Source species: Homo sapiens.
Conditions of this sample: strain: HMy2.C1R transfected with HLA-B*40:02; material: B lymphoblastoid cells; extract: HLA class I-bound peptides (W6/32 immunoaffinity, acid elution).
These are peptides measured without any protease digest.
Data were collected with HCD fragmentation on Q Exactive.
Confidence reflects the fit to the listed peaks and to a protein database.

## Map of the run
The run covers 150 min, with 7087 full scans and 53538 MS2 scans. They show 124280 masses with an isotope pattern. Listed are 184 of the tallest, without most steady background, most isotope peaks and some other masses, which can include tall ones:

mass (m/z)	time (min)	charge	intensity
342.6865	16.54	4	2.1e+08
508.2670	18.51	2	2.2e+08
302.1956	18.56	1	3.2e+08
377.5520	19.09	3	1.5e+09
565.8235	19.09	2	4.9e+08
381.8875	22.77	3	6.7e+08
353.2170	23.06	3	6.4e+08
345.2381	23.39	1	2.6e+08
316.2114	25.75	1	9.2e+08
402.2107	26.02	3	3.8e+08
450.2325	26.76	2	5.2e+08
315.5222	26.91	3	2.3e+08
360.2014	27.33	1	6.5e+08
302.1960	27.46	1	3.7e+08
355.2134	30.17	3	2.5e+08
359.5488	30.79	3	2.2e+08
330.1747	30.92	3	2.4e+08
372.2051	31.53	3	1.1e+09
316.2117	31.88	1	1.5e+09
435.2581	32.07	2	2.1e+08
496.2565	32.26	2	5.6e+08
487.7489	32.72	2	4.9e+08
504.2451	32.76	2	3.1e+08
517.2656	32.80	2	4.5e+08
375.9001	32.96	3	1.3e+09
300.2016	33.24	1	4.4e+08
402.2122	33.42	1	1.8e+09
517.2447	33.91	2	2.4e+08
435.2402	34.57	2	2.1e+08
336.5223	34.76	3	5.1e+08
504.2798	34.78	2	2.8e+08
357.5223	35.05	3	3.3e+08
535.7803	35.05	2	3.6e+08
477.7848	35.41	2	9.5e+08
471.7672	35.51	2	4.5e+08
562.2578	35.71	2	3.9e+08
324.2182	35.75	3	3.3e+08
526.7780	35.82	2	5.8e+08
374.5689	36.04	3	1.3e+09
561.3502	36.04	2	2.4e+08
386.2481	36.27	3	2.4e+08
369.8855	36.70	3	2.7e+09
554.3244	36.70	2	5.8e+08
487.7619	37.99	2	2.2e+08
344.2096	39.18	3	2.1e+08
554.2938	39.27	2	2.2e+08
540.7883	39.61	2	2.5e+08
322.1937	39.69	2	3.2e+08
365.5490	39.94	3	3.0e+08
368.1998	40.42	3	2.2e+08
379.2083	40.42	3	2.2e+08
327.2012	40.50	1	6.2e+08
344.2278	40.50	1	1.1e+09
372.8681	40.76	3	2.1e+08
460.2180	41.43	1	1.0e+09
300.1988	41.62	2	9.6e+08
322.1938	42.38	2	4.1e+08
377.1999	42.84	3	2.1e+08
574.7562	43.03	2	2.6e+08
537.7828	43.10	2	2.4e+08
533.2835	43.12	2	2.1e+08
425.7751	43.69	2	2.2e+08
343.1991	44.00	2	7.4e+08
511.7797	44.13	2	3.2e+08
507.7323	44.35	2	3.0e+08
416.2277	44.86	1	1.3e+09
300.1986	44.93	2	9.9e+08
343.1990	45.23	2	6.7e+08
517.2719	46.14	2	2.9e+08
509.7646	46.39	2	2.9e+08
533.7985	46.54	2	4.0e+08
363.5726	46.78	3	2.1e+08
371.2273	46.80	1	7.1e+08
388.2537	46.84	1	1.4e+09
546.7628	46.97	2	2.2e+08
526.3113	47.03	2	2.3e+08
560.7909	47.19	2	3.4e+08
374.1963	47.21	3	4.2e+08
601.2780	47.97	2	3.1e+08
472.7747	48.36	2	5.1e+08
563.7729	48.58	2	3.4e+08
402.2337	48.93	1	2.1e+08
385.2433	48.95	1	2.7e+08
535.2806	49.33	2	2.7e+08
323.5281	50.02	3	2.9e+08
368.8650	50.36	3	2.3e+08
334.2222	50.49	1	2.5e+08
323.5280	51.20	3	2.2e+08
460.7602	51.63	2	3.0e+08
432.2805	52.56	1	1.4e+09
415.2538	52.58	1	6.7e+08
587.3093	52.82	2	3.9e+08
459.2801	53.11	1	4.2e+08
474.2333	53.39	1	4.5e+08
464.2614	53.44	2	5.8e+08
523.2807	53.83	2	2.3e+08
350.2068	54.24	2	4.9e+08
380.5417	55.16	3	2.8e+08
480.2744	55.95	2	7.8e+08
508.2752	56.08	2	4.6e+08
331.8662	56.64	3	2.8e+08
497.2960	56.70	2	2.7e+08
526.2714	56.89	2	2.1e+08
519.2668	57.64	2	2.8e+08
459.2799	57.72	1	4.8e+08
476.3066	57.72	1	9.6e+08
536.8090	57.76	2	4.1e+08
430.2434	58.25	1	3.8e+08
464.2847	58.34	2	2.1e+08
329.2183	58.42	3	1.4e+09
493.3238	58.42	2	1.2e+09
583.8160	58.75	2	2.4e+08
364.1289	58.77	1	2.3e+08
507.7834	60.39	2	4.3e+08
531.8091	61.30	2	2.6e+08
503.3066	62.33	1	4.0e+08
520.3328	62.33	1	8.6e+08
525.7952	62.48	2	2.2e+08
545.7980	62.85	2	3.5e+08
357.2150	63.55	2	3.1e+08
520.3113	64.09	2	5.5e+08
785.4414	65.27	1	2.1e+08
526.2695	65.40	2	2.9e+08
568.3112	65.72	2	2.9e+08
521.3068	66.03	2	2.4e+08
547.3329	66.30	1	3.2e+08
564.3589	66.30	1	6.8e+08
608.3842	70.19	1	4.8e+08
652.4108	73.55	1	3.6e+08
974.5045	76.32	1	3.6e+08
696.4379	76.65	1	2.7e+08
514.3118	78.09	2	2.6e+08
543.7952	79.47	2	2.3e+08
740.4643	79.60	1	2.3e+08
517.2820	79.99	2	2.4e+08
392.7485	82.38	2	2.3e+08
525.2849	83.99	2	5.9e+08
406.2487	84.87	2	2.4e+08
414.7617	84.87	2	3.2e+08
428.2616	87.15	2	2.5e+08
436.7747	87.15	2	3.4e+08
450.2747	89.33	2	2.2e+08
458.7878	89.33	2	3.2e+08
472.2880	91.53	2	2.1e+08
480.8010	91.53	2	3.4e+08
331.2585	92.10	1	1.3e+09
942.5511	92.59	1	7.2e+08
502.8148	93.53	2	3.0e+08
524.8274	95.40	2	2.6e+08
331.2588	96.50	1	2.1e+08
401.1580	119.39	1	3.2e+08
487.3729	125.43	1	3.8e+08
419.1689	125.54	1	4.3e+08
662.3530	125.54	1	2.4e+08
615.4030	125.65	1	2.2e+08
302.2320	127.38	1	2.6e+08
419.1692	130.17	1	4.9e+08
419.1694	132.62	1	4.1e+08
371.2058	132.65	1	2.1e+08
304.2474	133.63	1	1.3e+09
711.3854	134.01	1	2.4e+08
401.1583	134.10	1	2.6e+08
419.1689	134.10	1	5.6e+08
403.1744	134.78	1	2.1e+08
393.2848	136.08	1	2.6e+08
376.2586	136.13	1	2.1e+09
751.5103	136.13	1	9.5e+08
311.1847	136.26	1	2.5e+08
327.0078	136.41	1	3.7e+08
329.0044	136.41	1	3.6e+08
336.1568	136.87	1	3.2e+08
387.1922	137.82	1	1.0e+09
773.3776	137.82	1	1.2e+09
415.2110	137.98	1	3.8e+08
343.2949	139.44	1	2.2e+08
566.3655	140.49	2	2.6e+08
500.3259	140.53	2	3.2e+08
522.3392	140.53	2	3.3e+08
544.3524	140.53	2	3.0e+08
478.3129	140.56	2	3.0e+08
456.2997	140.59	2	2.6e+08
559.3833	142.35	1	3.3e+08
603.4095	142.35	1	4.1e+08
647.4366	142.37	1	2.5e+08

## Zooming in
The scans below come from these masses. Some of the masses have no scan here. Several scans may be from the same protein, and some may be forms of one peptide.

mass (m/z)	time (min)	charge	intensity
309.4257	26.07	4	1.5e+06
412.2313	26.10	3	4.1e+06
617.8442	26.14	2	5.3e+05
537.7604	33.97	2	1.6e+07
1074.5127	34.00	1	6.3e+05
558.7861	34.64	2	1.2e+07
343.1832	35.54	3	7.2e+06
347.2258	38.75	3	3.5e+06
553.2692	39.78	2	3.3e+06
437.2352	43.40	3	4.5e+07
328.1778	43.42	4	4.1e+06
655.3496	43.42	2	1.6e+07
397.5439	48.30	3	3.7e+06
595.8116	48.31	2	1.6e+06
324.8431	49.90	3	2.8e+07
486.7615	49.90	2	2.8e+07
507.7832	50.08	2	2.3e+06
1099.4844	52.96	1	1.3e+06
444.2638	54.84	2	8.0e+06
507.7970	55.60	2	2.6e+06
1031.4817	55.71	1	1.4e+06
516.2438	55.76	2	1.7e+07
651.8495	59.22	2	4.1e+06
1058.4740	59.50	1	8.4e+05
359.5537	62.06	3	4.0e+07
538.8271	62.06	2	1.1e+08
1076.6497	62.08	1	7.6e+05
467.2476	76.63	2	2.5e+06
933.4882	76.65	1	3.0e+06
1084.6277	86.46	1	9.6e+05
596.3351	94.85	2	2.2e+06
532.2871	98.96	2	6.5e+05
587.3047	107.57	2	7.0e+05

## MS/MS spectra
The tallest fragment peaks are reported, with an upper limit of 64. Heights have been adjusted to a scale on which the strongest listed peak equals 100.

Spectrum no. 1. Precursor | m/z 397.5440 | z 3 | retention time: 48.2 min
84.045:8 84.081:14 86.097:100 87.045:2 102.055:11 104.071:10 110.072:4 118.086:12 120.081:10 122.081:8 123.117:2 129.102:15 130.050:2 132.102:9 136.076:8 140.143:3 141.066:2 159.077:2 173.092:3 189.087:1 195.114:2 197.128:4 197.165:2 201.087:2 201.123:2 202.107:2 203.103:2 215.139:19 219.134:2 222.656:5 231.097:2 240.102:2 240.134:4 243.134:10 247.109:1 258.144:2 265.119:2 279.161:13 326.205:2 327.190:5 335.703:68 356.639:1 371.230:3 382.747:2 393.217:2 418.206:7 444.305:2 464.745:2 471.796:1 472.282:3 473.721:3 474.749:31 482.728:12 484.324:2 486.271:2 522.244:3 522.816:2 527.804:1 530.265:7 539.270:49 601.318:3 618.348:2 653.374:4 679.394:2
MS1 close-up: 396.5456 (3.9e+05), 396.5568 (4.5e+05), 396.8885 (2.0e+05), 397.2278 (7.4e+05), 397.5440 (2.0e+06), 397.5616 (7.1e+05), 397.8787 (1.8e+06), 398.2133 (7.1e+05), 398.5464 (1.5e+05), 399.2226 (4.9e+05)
Peak assignments: 86.097 [imm. L/I] | 335.703 [y5++] | 539.270 [y8++] | 474.749 [y7++] | 215.139 [a2+] | 102.055 [imm. E] | 243.134 [b2+] | 132.102 [y1+] | 84.045 [imm. E-H2O] | 136.076 [imm. Y] | 530.265 [b8++] | 222.656 [y3++] | 327.190 [y5-NH3++] | 653.374 [y5-NH3+] | 444.305 [y3+] | 393.217 [y6++]
ID: IEYDPERRL 99%
From: H/ACA ribonucleoprotein complex subunit DKC1 (DKC1, O60832)

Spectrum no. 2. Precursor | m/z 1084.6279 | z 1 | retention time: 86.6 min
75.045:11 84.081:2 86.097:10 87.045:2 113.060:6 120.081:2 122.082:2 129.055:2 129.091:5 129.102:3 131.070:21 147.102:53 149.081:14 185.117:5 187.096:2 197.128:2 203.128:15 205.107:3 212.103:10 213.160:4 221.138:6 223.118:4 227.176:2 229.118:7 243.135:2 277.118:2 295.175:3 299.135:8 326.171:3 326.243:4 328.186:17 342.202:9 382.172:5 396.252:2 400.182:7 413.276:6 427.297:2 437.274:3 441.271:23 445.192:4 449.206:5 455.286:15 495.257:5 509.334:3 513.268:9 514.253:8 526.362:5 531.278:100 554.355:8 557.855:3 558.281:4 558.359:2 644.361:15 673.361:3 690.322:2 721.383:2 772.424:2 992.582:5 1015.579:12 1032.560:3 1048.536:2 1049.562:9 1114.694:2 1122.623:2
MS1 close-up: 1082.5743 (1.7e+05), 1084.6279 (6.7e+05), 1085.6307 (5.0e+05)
Peak assignments: 531.278 [y5+] | 441.271 [b4+] | 328.186 [b3+] | 455.286 [EVLL internal] | 644.361 [y6+] | 86.097 [imm. L/I] | 513.268 [y5-H2O+] | 342.202 [EVL internal] | 554.355 [b5+] | 514.253 [y5-NH3+] | 299.135 [PNS internal] | 400.182 [PNST internal] | 229.118 [b2+] | 413.276 [a4+] | 526.362 [a5+] | 326.243 [VLL internal]
ID: VEVLLPNSTL 90%
From: Sterile alpha motif domain-containing protein 9 (SAMD9, Q5K651)

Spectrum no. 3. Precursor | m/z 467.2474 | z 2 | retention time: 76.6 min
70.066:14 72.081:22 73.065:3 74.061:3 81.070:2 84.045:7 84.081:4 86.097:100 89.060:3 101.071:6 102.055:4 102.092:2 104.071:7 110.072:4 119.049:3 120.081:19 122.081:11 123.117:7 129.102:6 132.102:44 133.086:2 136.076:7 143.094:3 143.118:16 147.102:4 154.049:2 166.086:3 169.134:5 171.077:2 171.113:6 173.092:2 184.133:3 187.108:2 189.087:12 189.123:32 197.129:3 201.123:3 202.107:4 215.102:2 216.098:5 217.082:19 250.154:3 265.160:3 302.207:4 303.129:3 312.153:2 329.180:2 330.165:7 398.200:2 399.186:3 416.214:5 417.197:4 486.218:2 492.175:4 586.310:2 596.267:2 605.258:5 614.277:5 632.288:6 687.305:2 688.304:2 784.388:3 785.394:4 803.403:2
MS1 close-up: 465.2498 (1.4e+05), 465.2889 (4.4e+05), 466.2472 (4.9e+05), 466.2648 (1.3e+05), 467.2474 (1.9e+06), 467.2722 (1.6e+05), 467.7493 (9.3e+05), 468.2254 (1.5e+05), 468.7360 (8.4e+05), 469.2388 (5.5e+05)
Peak assignments: 86.097 [imm. L/I] | 132.102 [y1+] | 189.123 [y2+] | 217.082 [b2+] | 189.087 [a2+] | 84.045 [imm. E-H2O] | 330.165 [b3+] | 101.071 [imm. Q] | 171.113 [y2-H2O+] | 632.288 [b6+] | 416.214 [LSSQ internal] | 614.277 [b6-H2O+] | 216.098 [SQ internal] | 302.207 [y3+] | 417.197 [b4+] | 102.055 [imm. E] | 303.129 [SSQ internal] | 201.123 [LS internal] | 399.186 [b4-H2O+] | 784.388 [b8-H2O+] | 486.218 [b5-H2O+] | 312.153 [b3-H2O+] | 329.180 [SQL internal]
ID: SELSSQLGL 99%
From: TOX high mobility group box family member 4 (TOX4, O94842)

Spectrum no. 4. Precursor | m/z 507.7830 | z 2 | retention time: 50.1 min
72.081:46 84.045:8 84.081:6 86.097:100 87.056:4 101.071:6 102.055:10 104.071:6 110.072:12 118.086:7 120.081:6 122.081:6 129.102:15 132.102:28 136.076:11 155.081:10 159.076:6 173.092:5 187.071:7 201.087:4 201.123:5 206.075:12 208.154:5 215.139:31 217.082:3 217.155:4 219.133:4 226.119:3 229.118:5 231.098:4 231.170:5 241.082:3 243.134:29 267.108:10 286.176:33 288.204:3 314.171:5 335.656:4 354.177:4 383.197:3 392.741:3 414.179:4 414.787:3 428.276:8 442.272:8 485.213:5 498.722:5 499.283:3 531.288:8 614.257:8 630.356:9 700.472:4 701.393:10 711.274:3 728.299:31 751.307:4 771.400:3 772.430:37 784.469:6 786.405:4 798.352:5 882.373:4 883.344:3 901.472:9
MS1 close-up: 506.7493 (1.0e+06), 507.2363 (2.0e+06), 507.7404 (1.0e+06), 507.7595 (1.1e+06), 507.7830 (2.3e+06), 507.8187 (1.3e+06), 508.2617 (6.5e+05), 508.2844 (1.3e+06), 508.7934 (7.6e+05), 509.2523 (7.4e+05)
Peak assignments: 86.097 [imm. L/I] | 72.081 [imm. V] | 772.430 [y7+] | 286.176 [a3+] | 215.139 [a2+] | 243.134 [b2+] | 132.102 [y1+] | 102.055 [imm. E] | 701.393 [y6+] | 901.472 [y8+] | 630.356 [y5+] | 84.045 [imm. E-H2O] | 531.288 [y4+] | 101.071 [imm. Q] | 314.171 [b3+] | 173.092 [EA-CO internal] | 201.087 [EA internal] | 288.204 [y2+]
ID: IEAAVQDRL 85% or LEAGLQRDL 5% or LEAADNLRL 5%
From: FAS-associated factor 2 (FAF2, Q96CS3)
Another precursor seems to contribute: HEFAENPGL, 2+, precursor 507.24. Ions: 267.108 [b2+] | 414.179 [b3+] | 485.213 [b4+] | 614.257 [b5+] | 728.299 [b6+] | 882.373 [b8+]

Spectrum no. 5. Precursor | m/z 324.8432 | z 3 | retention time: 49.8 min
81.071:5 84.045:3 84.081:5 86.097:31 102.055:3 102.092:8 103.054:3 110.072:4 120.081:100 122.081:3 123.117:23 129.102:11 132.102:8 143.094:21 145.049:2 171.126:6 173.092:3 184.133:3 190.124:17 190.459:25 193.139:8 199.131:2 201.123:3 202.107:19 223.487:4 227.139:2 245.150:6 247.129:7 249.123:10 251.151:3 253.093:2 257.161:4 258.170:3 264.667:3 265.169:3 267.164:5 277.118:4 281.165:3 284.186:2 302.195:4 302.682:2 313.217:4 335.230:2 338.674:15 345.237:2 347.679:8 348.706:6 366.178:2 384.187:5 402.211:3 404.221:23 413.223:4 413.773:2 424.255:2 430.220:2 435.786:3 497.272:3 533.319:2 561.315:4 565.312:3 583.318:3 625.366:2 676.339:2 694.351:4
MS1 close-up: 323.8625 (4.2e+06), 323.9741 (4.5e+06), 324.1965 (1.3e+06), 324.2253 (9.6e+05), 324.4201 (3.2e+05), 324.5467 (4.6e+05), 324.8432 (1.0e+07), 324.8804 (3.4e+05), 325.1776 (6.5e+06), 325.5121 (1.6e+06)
Peak assignments: 120.081 [imm. F] | 86.097 [imm. L/I] | 404.221 [y7-H2O++] | 249.123 [a2+] | 132.102 [y1+] | 247.129 [y2+] | 348.706 [y6++] | 84.081 [imm. K-NH3] | 384.187 [y3+] | 277.118 [b2+] | 413.223 [y7++] | 110.072 [imm. H] | 102.055 [imm. E] | 251.151 [IH internal] | 497.272 [y4+] | 84.045 [imm. E-H2O] | 253.093 [HD internal] | 625.366 [y5+] | 366.178 [y3-H2O+]
ID: FEAKIHDL 99%
From: Disks large homolog 1 (DLG1, Q12959) (or a close relative)

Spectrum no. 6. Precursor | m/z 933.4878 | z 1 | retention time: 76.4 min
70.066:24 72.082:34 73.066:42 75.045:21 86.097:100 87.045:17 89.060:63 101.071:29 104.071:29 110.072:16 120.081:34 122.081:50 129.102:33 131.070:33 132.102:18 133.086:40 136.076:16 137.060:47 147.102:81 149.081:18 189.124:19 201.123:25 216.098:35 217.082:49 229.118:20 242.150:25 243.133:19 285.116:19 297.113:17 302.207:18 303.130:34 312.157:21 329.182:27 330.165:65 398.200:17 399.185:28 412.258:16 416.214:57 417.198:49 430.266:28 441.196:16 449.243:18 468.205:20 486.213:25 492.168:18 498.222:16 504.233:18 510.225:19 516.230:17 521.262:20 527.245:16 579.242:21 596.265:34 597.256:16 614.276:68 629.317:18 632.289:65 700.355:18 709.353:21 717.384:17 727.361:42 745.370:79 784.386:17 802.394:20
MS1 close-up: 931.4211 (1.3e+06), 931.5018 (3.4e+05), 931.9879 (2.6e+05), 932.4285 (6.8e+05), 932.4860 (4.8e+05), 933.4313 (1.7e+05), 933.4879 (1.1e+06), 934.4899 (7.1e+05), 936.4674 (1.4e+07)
Same neutral mass as scan 3, at another charge and at about the same time. The peaks in common include that scan's b2+, b3+, b4+, b6+, y1+, y2+ and y3+.
Peak assignments: 86.097 [imm. L/I] | 745.370 [b7+] | 614.276 [b6-H2O+] | 330.165 [b3+] | 632.289 [b6+] | 416.214 [LSSQ internal] | 417.198 [b4+] | 217.082 [b2+] | 727.361 [b7-H2O+] | 303.130 [SSQ internal] | 101.071 [imm. Q] | 399.185 [b4-H2O+] | 430.266 [y4+] | 329.182 [SQL internal] | 802.394 [b8+] | 189.124 [y2+] | 504.233 [b5+] | 132.102 [y1+] | 302.207 [y3+] | 784.386 [b8-H2O+] | 412.258 [y4-H2O+]
ID: SELSSQLGL 99%
From: TOX high mobility group box family member 4 (TOX4, O94842)

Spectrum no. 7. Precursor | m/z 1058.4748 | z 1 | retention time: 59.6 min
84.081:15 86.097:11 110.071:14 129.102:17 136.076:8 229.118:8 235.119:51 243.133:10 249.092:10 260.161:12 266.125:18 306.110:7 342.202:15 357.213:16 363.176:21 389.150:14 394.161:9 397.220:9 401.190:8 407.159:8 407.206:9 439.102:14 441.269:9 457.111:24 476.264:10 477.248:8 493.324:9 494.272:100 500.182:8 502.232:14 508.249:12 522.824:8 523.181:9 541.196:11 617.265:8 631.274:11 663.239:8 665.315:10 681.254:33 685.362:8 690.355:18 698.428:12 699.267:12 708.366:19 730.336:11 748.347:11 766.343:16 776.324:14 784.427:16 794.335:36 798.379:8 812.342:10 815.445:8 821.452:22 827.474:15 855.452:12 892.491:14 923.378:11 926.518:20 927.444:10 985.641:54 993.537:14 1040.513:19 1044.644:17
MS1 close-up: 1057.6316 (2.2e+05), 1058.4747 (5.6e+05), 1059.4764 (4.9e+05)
Peak assignments: 794.335 [b7-H2O+] | 681.254 [b6-H2O+] | 342.202 [y3-H2O+] | 699.267 [b6+] | 748.347 [y7-H2O+] | 541.196 [b4+] | 86.097 [imm. L/I] | 923.378 [b8-H2O+] | 812.342 [b7+] | 665.315 [y6+] | 394.161 [b3+] | 523.181 [b4-H2O+] | 136.076 [imm. Y] | 229.118 [y2-H2O+]
ID: YETM[Oxidation]GTIEV 99%
From: Mitochondrial import receptor subunit TOM70 (TOMM70, O94826)

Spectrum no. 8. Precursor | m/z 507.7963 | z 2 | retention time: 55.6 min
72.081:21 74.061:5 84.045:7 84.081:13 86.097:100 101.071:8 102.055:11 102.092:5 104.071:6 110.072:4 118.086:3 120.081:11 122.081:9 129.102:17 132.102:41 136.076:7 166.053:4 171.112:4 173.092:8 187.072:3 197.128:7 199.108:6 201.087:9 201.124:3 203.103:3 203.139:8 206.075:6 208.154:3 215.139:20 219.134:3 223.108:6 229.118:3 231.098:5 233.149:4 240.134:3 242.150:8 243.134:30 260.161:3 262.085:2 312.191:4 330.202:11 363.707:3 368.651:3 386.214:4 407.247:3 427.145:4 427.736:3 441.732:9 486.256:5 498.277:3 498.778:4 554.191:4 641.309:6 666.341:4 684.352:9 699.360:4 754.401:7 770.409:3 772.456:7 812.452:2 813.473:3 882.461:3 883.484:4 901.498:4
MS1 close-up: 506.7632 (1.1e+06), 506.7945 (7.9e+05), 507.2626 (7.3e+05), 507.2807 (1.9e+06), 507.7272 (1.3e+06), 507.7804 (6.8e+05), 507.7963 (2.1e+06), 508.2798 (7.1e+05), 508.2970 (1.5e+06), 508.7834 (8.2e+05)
Peak assignments: 86.097 [imm. L/I] | 132.102 [y1+] | 243.134 [b2+] | 215.139 [a2+] | 84.081 [imm. K-NH3] | 102.055 [imm. E] | 203.139 [y2+] | 101.071 [imm. Q] | 84.045 [imm. E-H2O] | 772.456 [y7+] | 883.484 [b8+] | 699.360 [b6+] | 901.498 [y8+] | 812.452 [b7+]
ID: IEEQKALAL 70% or another sequence or form 30%
From: Sentrin-specific protease 1 (SENP1, Q9P0U3), if the peptide is right

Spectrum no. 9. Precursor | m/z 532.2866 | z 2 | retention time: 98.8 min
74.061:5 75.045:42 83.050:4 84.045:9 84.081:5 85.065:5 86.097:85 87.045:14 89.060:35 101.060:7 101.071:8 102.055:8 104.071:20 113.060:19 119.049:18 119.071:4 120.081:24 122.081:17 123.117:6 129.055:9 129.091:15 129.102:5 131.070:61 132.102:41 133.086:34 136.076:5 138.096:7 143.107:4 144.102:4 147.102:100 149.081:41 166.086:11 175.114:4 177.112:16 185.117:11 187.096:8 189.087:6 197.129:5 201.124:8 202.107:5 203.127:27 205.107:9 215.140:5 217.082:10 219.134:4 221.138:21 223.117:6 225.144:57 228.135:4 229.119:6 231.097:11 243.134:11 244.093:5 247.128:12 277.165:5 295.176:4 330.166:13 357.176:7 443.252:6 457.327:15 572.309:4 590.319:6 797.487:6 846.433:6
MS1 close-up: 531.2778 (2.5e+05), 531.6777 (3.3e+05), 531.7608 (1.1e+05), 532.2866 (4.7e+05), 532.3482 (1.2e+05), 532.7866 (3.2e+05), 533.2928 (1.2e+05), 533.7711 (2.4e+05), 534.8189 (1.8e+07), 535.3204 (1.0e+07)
Peak assignments: 86.097 [imm. L/I] | 132.102 [y1+] | 120.081 [imm. F] | 330.166 [b3+] | 247.128 [y2+] | 231.097 [b2+] | 84.045 [imm. E-H2O] | 102.055 [imm. E] | 101.071 [imm. Q] | 357.176 [y3-H2O+] | 443.252 [b4+] | 590.319 [b5+] | 229.119 [y2-H2O+] | 74.061 [a1+] | 572.309 [b5-H2O+]
ID: TEVLFVQDL 99%
From: FAS-associated factor 2 (FAF2, Q96CS3)

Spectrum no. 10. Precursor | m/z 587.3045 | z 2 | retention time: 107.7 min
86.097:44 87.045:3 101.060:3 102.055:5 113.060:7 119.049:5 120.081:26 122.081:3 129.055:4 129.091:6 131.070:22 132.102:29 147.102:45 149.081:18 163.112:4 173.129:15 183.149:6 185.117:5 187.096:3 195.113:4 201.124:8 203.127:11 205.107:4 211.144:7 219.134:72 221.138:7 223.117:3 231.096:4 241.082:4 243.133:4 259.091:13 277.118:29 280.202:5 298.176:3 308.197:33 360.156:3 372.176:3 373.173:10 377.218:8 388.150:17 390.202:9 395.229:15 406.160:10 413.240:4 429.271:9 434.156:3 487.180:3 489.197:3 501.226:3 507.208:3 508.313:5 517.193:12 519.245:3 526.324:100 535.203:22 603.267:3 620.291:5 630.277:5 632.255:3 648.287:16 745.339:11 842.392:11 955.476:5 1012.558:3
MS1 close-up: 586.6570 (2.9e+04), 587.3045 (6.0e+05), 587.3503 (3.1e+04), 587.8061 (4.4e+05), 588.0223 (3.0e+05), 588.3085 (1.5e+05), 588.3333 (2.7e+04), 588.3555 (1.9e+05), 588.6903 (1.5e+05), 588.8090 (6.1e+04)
Peak assignments: 526.324 [y5+] | 219.134 [y2+] | 86.097 [imm. L/I] | 308.197 [IPP internal] | 277.118 [EF internal] | 132.102 [y1+] | 120.081 [imm. F] | 535.203 [b4+] | 388.150 [b3-H2O+] | 648.287 [b5+] | 395.229 [PPIS internal] | 259.091 [b2+] | 517.193 [b4-H2O+] | 745.339 [b6+] | 842.392 [b7+] | 406.160 [b3+] | 429.271 [y4+] | 390.202 [FEI internal] | 201.124 [y2-H2O+] | 211.144 [IP internal] | 183.149 [IP-CO internal] | 508.313 [y5-H2O+] | 630.277 [b5-H2O+] | 102.055 [a1+] | 955.476 [b8+] | 620.291 [a5+] | 241.082 [b2-H2O+] | 231.096 [a2+] | 243.133 [EI internal] | 195.113 [PP internal] | 298.176 [PIS internal] | 519.245 [EFEI internal] | 507.208 [a4+]
ID: EEFEIPPISL 99%
From: TOX high mobility group box family member 4 (TOX4, O94842)

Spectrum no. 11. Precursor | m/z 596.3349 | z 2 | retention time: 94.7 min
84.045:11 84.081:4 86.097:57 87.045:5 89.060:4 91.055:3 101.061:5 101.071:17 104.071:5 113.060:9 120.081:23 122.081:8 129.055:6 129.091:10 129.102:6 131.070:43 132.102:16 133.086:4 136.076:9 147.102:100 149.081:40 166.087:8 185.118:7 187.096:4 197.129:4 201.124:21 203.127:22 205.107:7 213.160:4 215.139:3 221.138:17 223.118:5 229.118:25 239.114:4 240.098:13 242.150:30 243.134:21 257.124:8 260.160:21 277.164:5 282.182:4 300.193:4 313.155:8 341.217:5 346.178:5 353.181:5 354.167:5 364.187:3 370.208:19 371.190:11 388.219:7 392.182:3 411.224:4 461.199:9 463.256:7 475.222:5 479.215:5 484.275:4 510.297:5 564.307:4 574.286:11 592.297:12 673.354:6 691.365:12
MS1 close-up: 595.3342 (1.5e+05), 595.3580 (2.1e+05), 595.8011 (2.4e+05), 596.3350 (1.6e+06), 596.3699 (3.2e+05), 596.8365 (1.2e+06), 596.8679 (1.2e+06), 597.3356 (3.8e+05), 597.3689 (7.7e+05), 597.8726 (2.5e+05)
Peak assignments: 86.097 [imm. L/I] | 242.150 [y2-H2O+] | 229.118 [b2+] | 243.134 [y2-NH3+] | 260.160 [y2+] | 201.124 [a2+] | 370.208 [y3-H2O+] | 101.071 [imm. Q] | 132.102 [y1+] | 592.297 [b5+] | 691.365 [b6+] | 371.190 [y3-NH3+] | 574.286 [b5-H2O+] | 84.045 [imm. E-H2O] | 136.076 [imm. Y] | 461.199 [b4-H2O+] | 463.256 [YSIV internal] | 388.219 [y3+] | 673.354 [b6-H2O+] | 479.215 [b4+] | 341.217 [VIQ internal] | 484.275 [y4-NH3+] | 282.182 [SIV-H2O internal] | 300.193 [SIV internal] | 564.307 [a5+] | 392.182 [b3+] | 364.187 [a3+]
ID: VEYSIVIQQL 99%
From: Dolichyl-diphosphooligosaccharide--protein glycosyltransferase 48 kDa subunit (DDOST, P39656)

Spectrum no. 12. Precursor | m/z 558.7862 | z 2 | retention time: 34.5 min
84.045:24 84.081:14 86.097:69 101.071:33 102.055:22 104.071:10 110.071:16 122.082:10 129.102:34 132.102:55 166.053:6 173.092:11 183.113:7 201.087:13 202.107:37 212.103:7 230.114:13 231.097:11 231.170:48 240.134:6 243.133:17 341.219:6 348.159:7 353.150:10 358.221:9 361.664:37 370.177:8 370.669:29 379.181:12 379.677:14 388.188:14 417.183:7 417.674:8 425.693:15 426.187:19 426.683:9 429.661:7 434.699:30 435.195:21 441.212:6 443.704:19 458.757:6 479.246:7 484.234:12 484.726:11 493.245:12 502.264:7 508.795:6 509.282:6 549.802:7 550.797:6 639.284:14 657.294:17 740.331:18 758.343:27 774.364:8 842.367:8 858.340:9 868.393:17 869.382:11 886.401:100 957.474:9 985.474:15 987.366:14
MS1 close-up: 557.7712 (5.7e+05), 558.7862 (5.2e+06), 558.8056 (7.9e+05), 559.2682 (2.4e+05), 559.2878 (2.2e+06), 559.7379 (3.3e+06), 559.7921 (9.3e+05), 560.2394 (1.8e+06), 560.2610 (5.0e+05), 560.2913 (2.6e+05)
Peak assignments: 886.401 [b7+] | 86.097 [imm. L/I] | 132.102 [y1+] | 231.170 [y2+] | 101.071 [imm. Q] | 434.699 [b7-H2O++] | 370.669 [b6-H2O++] | 758.343 [b6+] | 84.045 [imm. E-H2O] | 102.055 [a1+] | 435.195 [b7-NH3++] | 443.704 [b7++] | 740.331 [b6-H2O+] | 868.393 [b7-H2O+] | 657.294 [b5+] | 985.474 [b8+] | 379.677 [b6++] | 639.284 [b5-H2O+] | 230.114 [QT internal] | 484.234 [b8-H2O++] | 484.726 [b8-NH3++] | 231.097 [a2+] | 869.382 [b7-NH3+] | 957.474 [a8+] | 212.103 [QT-H2O internal] | 341.219 [y3-H2O+]
ID: EERNQTQVL 99%
From: FAS-associated factor 2 (FAF2, Q96CS3)

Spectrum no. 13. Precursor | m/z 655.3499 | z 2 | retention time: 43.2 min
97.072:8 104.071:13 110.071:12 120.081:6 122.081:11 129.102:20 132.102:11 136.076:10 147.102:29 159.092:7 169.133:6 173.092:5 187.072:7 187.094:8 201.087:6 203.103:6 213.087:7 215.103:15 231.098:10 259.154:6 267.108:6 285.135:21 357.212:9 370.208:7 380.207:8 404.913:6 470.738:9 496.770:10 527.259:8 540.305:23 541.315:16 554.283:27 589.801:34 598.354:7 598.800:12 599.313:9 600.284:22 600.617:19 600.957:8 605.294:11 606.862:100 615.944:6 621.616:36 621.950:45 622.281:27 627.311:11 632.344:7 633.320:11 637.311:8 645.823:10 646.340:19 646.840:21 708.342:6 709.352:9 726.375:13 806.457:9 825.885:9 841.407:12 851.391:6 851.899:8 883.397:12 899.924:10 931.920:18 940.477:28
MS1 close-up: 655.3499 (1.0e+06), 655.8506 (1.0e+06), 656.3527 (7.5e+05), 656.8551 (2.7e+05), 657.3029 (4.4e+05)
Peak assignments: 589.801 [b9++] | 554.283 [b8++] | 540.305 [y8++] | 646.840 [p-NH3++] | 646.340 [p-H2O++] | 132.102 [y1+] | 496.770 [b7++] | 231.098 [b2+] | 136.076 [imm. Y] | 806.457 [b6+] | 213.087 [b2-H2O+] | 632.344 [y5+] | 159.092 [imm. W] | 203.103 [a2+]
ID: TEYRKKWDAL 99%
From: StAR-related lipid transfer protein 7, mitochondrial (STARD7, Q9NQZ5)

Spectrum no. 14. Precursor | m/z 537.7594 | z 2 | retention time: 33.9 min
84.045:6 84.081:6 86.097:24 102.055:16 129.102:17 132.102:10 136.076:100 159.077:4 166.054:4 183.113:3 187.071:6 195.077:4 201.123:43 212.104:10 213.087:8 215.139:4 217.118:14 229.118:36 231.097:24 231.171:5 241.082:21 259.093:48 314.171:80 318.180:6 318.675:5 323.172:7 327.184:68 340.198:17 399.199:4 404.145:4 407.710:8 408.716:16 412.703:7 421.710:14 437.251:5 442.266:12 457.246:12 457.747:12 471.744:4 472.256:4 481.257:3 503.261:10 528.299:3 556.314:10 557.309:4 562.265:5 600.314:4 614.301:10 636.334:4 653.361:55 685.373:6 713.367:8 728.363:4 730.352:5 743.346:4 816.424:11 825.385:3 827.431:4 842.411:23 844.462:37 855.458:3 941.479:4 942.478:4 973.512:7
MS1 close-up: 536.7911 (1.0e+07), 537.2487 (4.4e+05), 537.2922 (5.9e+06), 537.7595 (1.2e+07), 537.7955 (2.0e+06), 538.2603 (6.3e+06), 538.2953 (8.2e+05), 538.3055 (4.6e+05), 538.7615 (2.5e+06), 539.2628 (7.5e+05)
Peak assignments: 136.076 [imm. Y] | 314.171 [y3+] | 327.184 [y6++] | 653.361 [y6+] | 259.093 [b2+] | 231.097 [a2+] | 241.082 [b2-H2O+] | 340.198 [PNK internal] | 408.716 [y7++] | 102.055 [a1+] | 217.118 [y2+] | 442.266 [y4+] | 816.424 [y7+] | 556.314 [y5+] | 503.261 [YPNK internal] | 212.104 [PN internal] | 84.045 [imm. E-H2O] | 84.081 [imm. K-NH3] | 318.180 [y6-H2O++] | 437.251 [PNKP internal] | 318.675 [y6-NH3++] | 404.145 [b3-H2O+] | 636.334 [y6-NH3+]
ID: EEYPNKPPT 99%
From: Ubiquitin-conjugating enzyme E2 A (UBE2A, P49459) (or a close relative)
Another precursor seems to contribute: VESQRQNVL, 2+, precursor 536.79. Ions: 132.102 [y1+] | 229.118 [b2+] | 231.171 [y2+] | 600.314 [b5+] | 728.363 [b6+] | 842.411 [b7+] | 844.462 [y7+] | 941.479 [b8+] | 973.512 [y8+]

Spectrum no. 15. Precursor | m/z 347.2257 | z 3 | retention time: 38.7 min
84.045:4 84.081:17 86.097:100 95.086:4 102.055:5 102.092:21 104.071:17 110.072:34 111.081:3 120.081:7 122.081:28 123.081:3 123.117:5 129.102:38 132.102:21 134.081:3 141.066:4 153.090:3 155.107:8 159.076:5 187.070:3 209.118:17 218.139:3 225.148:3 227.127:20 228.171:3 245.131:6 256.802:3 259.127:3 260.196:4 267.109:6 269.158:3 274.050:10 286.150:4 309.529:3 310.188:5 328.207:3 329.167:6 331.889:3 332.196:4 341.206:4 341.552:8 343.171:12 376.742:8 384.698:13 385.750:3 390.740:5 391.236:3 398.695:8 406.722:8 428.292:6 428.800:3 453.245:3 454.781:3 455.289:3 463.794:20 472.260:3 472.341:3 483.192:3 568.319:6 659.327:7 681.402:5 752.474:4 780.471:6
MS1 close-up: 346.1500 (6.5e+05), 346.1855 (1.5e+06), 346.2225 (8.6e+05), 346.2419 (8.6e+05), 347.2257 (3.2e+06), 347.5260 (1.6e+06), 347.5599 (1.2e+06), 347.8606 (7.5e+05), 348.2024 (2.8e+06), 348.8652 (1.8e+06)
Peak assignments: 86.097 [imm. L/I] | 132.102 [y1+] | 84.081 [imm. K-NH3] | 343.171 [b3+] | 341.552 [p-NH3+++] | 568.319 [b5+] | 780.471 [b7+] | 390.740 [b7++] | 681.402 [b6+] | 102.055 [imm. E] | 260.196 [y2+] | 286.150 [b2+] | 84.045 [imm. E-H2O] | 332.196 [b6-H2O++] | 752.474 [a7+] | 341.206 [b6++]
ID: REGPKLVKL 99%
From: Sterile alpha motif domain-containing protein 9 (SAMD9, Q5K651)

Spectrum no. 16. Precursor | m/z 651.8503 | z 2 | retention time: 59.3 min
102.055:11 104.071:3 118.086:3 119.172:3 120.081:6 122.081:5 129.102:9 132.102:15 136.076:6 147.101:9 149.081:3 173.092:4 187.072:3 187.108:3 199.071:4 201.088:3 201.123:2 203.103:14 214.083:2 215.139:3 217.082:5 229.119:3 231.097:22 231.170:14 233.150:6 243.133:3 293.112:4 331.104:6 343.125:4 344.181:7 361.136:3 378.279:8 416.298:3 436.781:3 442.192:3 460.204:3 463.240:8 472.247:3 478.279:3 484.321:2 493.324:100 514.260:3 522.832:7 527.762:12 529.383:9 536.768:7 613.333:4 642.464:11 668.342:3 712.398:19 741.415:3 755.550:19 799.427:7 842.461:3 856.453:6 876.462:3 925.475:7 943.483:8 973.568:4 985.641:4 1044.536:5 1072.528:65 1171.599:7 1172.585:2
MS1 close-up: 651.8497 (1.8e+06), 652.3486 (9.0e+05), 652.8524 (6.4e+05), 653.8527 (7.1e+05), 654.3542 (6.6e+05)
Peak assignments: 1072.528 [b10+] | 712.398 [b6+] | 132.102 [y1+] | 231.170 [y2+] | 527.762 [b10-H2O++] | 102.055 [imm. E] | 943.483 [b9+] | 463.240 [b9-H2O++] | 536.768 [b10++] | 799.427 [b7+] | 925.475 [b9-H2O+] | 1171.599 [b11+] | 856.453 [b8+] | 1044.536 [a10+] | 613.333 [b5+] | 472.247 [b9++] | 215.139 [a2+] | 514.260 [b4+] | 243.133 [b2+] | 361.136 [SGSE internal] | 1172.585 [y11-NH3+]
ID: IERDVVSGSEVL 99%
From: StAR-related lipid transfer protein 7, mitochondrial (STARD7, Q9NQZ5)

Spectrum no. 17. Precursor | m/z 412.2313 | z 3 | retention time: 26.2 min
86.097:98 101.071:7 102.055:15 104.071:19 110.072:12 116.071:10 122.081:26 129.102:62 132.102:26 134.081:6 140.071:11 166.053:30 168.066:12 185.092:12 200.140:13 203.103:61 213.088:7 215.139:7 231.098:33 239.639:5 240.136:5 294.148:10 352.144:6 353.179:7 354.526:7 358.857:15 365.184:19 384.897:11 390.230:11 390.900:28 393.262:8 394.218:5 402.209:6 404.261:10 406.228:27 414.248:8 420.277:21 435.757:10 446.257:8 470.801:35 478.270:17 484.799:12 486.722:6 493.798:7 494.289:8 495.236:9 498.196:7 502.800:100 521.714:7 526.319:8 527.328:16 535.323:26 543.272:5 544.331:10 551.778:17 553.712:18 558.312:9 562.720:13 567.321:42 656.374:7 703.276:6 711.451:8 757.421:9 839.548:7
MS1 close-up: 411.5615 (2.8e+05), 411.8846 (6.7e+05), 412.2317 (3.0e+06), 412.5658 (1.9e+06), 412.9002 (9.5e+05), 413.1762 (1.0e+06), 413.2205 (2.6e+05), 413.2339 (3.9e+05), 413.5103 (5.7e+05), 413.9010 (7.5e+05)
Peak assignments: 502.800 [y8++] | 86.097 [imm. L/I] | 203.103 [a2+] | 567.321 [y9++] | 470.801 [y8-CH4SO++] | 231.098 [b2+] | 166.053 [y1+] | 390.900 [p-CH4SO+++] | 406.228 [p-H2O+++] | 535.323 [b9++] | 365.184 [y3+] | 478.270 [y4+] | 527.328 [IREK internal] | 102.055 [imm. E] | 200.140 [AK internal] | 294.148 [y2+] | 435.757 [b7++] | 558.312 [y9-H2O++] | 757.421 [b6+] | 446.257 [y7++] | 494.289 [y8-NH3++] | 414.248 [REK internal] | 526.319 [b9-H2O++] | 493.798 [y8-H2O++] | 213.088 [b2-H2O+] | 239.639 [y4++]
ID: TEIREKLAKM[Oxidation] 99%
From: Small ribosomal subunit protein eS24 (RPS24, P62847)

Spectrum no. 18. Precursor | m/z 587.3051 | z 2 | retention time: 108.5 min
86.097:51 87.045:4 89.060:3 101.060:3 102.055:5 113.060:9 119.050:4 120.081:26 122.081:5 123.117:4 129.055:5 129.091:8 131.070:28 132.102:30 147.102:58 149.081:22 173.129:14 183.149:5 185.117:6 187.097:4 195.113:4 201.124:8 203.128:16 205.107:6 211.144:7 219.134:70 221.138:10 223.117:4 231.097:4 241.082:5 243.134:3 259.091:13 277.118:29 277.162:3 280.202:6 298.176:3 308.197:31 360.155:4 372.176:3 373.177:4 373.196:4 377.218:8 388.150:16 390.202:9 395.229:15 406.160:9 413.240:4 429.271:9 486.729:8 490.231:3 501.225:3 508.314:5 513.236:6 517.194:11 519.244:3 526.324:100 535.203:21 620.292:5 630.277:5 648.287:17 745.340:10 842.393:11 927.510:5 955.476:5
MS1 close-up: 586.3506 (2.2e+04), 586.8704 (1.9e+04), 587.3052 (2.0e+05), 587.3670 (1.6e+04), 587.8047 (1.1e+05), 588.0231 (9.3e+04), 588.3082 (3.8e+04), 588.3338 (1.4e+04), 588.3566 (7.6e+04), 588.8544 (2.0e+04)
The same precursor as scan 10. The peaks in common include that scan's b5+, b6+, b7+, b8+, y1+, y2+, y4+ and y5+.
Peak assignments: 526.324 [y5+] | 219.134 [y2+] | 86.097 [imm. L/I] | 308.197 [IPP internal] | 132.102 [y1+] | 277.118 [EF internal] | 120.081 [imm. F] | 535.203 [b4+] | 648.287 [b5+] | 388.150 [b3-H2O+] | 395.229 [PPIS internal] | 259.091 [b2+] | 517.194 [b4-H2O+] | 842.393 [b7+] | 745.340 [b6+] | 406.160 [b3+] | 429.271 [y4+] | 390.202 [FEI internal] | 201.124 [y2-H2O+] | 211.144 [IP internal] | 508.314 [y5-H2O+] | 102.055 [a1+] | 183.149 [IP-CO internal] | 630.277 [b5-H2O+] | 955.476 [b8+] | 241.082 [b2-H2O+] | 620.292 [a5+] | 231.097 [a2+] | 195.113 [PP internal] | 243.134 [EI internal] | 519.244 [EFEI internal] | 298.176 [PIS internal]
ID: EEFEIPPISL 99%
From: TOX high mobility group box family member 4 (TOX4, O94842)

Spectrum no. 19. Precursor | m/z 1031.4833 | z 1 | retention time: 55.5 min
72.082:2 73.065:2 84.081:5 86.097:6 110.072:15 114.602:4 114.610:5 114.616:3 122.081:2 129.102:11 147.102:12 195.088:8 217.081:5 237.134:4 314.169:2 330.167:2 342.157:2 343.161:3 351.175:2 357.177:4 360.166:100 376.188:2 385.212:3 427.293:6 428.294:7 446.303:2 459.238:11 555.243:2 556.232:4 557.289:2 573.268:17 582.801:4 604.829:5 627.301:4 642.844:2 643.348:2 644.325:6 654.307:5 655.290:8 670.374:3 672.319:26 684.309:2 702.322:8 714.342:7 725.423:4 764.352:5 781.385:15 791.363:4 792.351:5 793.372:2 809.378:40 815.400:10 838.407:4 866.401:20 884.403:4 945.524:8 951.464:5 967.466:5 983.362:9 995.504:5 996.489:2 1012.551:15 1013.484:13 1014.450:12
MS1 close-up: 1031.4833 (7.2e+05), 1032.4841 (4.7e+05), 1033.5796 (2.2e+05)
Peak assignments: 360.166 [y3+] | 809.378 [b7+] | 672.319 [b6+] | 866.401 [b8+] | 573.268 [y5+] | 781.385 [a7+] | 110.072 [imm. H] | 1013.484 [p-H2O+] | 1014.450 [p-NH3+] | 459.238 [y4+] | 815.400 [y7+] | 655.290 [b6-NH3+] | 195.088 [HG internal] | 702.322 [y6+] | 644.325 [a6+] | 86.097 [imm. L/I] | 217.081 [b2+] | 654.307 [b6-H2O+] | 792.351 [b7-NH3+] | 791.363 [b7-H2O+] | 237.134 [VH internal] | 556.232 [b5-NH3+] | 838.407 [a8+] | 357.177 [IEN internal] | 343.161 [ENV internal] | 330.167 [b3+] | 342.157 [y3-H2O+] | 72.082 [imm. V] | 555.243 [b5-H2O+] | 351.175 [NVH internal] | 684.309 [y6-H2O+]
ID: SEIENVHGF 99%
From: Disks large homolog 1 (DLG1, Q12959)

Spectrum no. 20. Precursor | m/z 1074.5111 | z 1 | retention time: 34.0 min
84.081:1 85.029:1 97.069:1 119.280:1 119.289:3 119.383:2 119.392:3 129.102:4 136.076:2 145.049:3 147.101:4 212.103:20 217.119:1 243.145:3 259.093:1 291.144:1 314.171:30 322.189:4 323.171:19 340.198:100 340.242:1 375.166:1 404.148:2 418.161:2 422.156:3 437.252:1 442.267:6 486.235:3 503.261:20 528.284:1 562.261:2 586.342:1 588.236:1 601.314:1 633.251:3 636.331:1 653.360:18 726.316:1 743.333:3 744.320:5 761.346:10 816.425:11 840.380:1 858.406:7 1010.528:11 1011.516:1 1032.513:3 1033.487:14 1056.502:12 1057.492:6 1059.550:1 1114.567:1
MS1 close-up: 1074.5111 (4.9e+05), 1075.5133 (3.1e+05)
Same neutral mass as scan 14, in a different charge state and at about the same time. The peaks in common include scan 14's b2+, y2+, y3+, y4+, y6+ and y7+.
Peak assignments: 340.198 [PNK internal] | 314.171 [y3+] | 503.261 [YPNK internal] | 653.360 [y6+] | 1056.502 [p-H2O+] | 816.425 [y7+] | 761.346 [b6+] | 858.406 [b7+] | 442.267 [y4+] | 1057.492 [p-NH3+] | 744.320 [b6-NH3+] | 633.251 [b5+] | 743.333 [b6-H2O+] | 422.156 [b3+] | 136.076 [imm. Y] | 636.331 [y6-NH3+] | 217.119 [y2+] | 259.093 [b2+] | 84.081 [imm. K-NH3] | 375.166 [YPN internal] | 840.380 [b7-H2O+] | 437.252 [PNKP internal]
ID: EEYPNKPPT 99%
From: Ubiquitin-conjugating enzyme E2 A (UBE2A, P49459) (or a close relative)

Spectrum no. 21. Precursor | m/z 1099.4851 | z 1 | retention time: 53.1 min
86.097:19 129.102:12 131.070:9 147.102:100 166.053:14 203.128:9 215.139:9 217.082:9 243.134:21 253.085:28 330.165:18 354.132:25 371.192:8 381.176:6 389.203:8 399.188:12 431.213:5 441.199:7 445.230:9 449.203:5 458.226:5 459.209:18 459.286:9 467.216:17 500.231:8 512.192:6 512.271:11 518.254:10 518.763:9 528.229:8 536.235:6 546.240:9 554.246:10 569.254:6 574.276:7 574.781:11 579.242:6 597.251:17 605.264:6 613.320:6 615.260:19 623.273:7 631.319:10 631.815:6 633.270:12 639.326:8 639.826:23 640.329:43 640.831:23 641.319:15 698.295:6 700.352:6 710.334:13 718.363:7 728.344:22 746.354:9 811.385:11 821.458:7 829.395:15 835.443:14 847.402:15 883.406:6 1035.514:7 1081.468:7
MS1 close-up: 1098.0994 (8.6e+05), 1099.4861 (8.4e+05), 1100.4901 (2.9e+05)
Peak assignments: 253.085 [y2+] | 354.132 [y3+] | 728.344 [b7-H2O+] | 86.097 [imm. L/I] | 615.260 [b6-H2O+] | 330.165 [b3+] | 459.209 [b4+] | 467.216 [y4+] | 829.395 [b8-H2O+] | 847.402 [b8+] | 166.053 [y1+] | 633.270 [b6+] | 554.246 [y5+] | 217.082 [b2+] | 546.240 [b5+] | 746.354 [b7+] | 389.203 [SSLT internal] | 528.229 [b5-H2O+] | 623.273 [y6-H2O+] | 718.363 [a7+] | 1081.468 [p-H2O+] | 536.235 [y5-H2O+] | 883.406 [y8+] | 449.203 [y4-H2O+] | 431.213 [a4+]
ID: SELESSLTSM[Oxidation] 99%
From: Forkhead box protein J3 (FOXJ3, Q9UPW0)

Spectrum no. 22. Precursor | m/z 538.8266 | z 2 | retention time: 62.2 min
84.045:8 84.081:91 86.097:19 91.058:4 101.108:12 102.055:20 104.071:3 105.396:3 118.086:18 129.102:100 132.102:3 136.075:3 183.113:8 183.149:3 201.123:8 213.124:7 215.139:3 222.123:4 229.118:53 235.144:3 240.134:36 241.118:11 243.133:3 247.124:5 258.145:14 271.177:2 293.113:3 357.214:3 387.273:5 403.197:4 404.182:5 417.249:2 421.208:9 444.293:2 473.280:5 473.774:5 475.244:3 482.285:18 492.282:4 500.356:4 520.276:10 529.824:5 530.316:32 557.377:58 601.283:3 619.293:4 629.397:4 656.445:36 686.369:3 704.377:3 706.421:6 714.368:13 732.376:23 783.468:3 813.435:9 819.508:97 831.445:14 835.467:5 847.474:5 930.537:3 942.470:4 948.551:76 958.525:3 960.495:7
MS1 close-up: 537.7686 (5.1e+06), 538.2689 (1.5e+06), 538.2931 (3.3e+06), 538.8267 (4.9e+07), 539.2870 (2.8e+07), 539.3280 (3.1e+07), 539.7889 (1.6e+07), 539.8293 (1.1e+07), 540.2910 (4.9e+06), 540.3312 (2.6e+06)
Peak assignments: 819.508 [y7+] | 84.081 [imm. K-NH3] | 948.551 [y8+] | 557.377 [y5+] | 656.445 [y6+] | 240.134 [b2-H2O+] | 530.316 [p-NH3++] | 102.055 [imm. E] | 86.097 [imm. L/I] | 258.145 [b2+] | 101.108 [a1+] | 241.118 [b2-NH3+] | 520.276 [b4+] | 421.208 [b3+] | 84.045 [imm. E-H2O] | 529.824 [p-H2O++] | 387.273 [y3+] | 473.280 [b8++] | 404.182 [b3-NH3+] | 403.197 [b3-H2O+] | 492.282 [a4+] | 500.356 [y4+] | 930.537 [y8-H2O+] | 132.102 [y1+] | 136.075 [imm. Y] | 293.113 [EY internal] | 271.177 [y2-NH3+]
ID: KEYVGIVRL 99%
From: H/ACA ribonucleoprotein complex subunit DKC1 (DKC1, O60832)

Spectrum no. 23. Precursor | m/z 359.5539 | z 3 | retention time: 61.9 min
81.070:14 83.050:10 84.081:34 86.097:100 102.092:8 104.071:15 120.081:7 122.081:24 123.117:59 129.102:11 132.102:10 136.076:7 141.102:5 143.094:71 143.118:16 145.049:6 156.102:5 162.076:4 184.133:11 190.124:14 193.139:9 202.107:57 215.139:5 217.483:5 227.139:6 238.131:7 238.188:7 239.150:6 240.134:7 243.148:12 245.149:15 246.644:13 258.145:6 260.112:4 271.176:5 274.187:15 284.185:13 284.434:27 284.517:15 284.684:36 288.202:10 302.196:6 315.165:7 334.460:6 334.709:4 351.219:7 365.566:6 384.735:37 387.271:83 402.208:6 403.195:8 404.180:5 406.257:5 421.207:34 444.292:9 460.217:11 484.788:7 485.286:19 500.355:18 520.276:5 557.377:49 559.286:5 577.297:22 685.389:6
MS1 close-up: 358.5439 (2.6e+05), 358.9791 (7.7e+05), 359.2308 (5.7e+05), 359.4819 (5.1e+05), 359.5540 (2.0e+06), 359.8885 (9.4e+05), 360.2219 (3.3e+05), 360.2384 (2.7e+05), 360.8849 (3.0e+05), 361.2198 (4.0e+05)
The same neutral mass as scan 22, in a different charge state and at about the same time. Shared peaks include scan 22's b2+, b3+, b4+, y1+, y3+, y4+ and y5+.
Peak assignments: 86.097 [imm. L/I] | 387.271 [y3+] | 557.377 [y5+] | 421.207 [b3+] | 84.081 [imm. K-NH3] | 577.297 [b5+] | 500.355 [y4+] | 288.202 [y2+] | 132.102 [y1+] | 403.195 [b3-H2O+] | 240.134 [b2-H2O+] | 136.076 [imm. Y] | 258.145 [b2+] | 559.286 [b5-H2O+] | 520.276 [b4+] | 271.176 [y2-NH3+] | 404.180 [b3-NH3+]
ID: KEYVGIVRL 99%
From: H/ACA ribonucleoprotein complex subunit DKC1 (DKC1, O60832)

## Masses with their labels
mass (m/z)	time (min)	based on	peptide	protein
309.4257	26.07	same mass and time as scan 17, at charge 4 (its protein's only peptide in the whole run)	TEIREKLAKM[Oxidation]	RPS24 (rests on one peptide)
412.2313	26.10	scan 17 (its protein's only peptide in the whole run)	TEIREKLAKM[Oxidation]	RPS24 (rests on one peptide)
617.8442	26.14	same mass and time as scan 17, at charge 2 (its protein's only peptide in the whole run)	TEIREKLAKM[Oxidation]	RPS24 (rests on one peptide)
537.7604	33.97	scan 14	EEYPNKPPT	UBE2A (or a close relative)
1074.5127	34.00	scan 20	EEYPNKPPT	UBE2A (or a close relative)
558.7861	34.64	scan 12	EERNQTQVL	FAF2
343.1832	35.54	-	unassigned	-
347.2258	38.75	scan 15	REGPKLVKL	SAMD9
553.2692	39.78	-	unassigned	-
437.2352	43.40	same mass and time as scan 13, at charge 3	TEYRKKWDAL	STARD7
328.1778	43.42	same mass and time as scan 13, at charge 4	TEYRKKWDAL	STARD7
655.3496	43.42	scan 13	TEYRKKWDAL	STARD7
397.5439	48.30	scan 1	IEYDPERRL	DKC1
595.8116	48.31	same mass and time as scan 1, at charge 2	IEYDPERRL	DKC1
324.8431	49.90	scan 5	FEAKIHDL	DLG1 (or a close relative)
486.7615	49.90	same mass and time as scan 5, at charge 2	FEAKIHDL	DLG1 (or a close relative)
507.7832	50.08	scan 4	IEAAVQDRL	FAF2
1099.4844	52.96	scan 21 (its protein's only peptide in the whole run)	SELESSLTSM[Oxidation]	FOXJ3 (rests on one peptide)
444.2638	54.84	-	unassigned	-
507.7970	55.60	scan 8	IEEQKALAL (uncertain)	SENP1, if the peptide is right
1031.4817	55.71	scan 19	SEIENVHGF	DLG1
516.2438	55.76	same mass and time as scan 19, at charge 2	SEIENVHGF	DLG1
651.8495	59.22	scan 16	IERDVVSGSEVL	STARD7
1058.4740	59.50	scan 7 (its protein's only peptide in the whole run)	YETM[Oxidation]GTIEV	TOMM70 (rests on one peptide)
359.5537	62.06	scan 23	KEYVGIVRL	DKC1
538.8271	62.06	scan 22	KEYVGIVRL	DKC1
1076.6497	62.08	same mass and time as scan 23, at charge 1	KEYVGIVRL	DKC1
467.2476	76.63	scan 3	SELSSQLGL	TOX4
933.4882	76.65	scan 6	SELSSQLGL	TOX4
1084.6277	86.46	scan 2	VEVLLPNSTL	SAMD9
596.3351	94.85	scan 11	VEYSIVIQQL	DDOST
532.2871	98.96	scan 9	TEVLFVQDL	FAF2
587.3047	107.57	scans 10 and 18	EEFEIPPISL	TOX4

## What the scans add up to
- Scans 1, 22 and 23: 2 peptides of H/ACA ribonucleoprotein complex subunit DKC1 (DKC1, O60832). These scans cover residues 151-159 and 205-213 of its 514 residues.
- Scans 2 and 15: 2 peptides of Sterile alpha motif domain-containing protein 9 (SAMD9, Q5K651). These scans cover residues 290-299 and 389-397 of its 1589 residues.
- Scans 3, 6, 10 and 18: 2 peptides of TOX high mobility group box family member 4 (TOX4, O94842). These scans cover residues 35-44 and 147-155 of its 621 residues.
- Scans 4, 9 and 12: 3 peptides of FAS-associated factor 2 (FAF2, Q96CS3). These scans cover residues 43-51, 281-289 and 434-442 of its 445 residues.
- Scans 5 and 19: 2 peptides of Disks large homolog 1 (DLG1, Q12959). These scans cover residues 143-151 and 553-560 of its 904 residues. 1 of the peptides could also come from a close relative.
- Scans 13 and 16: 2 peptides of StAR-related lipid transfer protein 7, mitochondrial (STARD7, Q9NQZ5). These scans cover residues 186-195 and 202-213 of its 370 residues.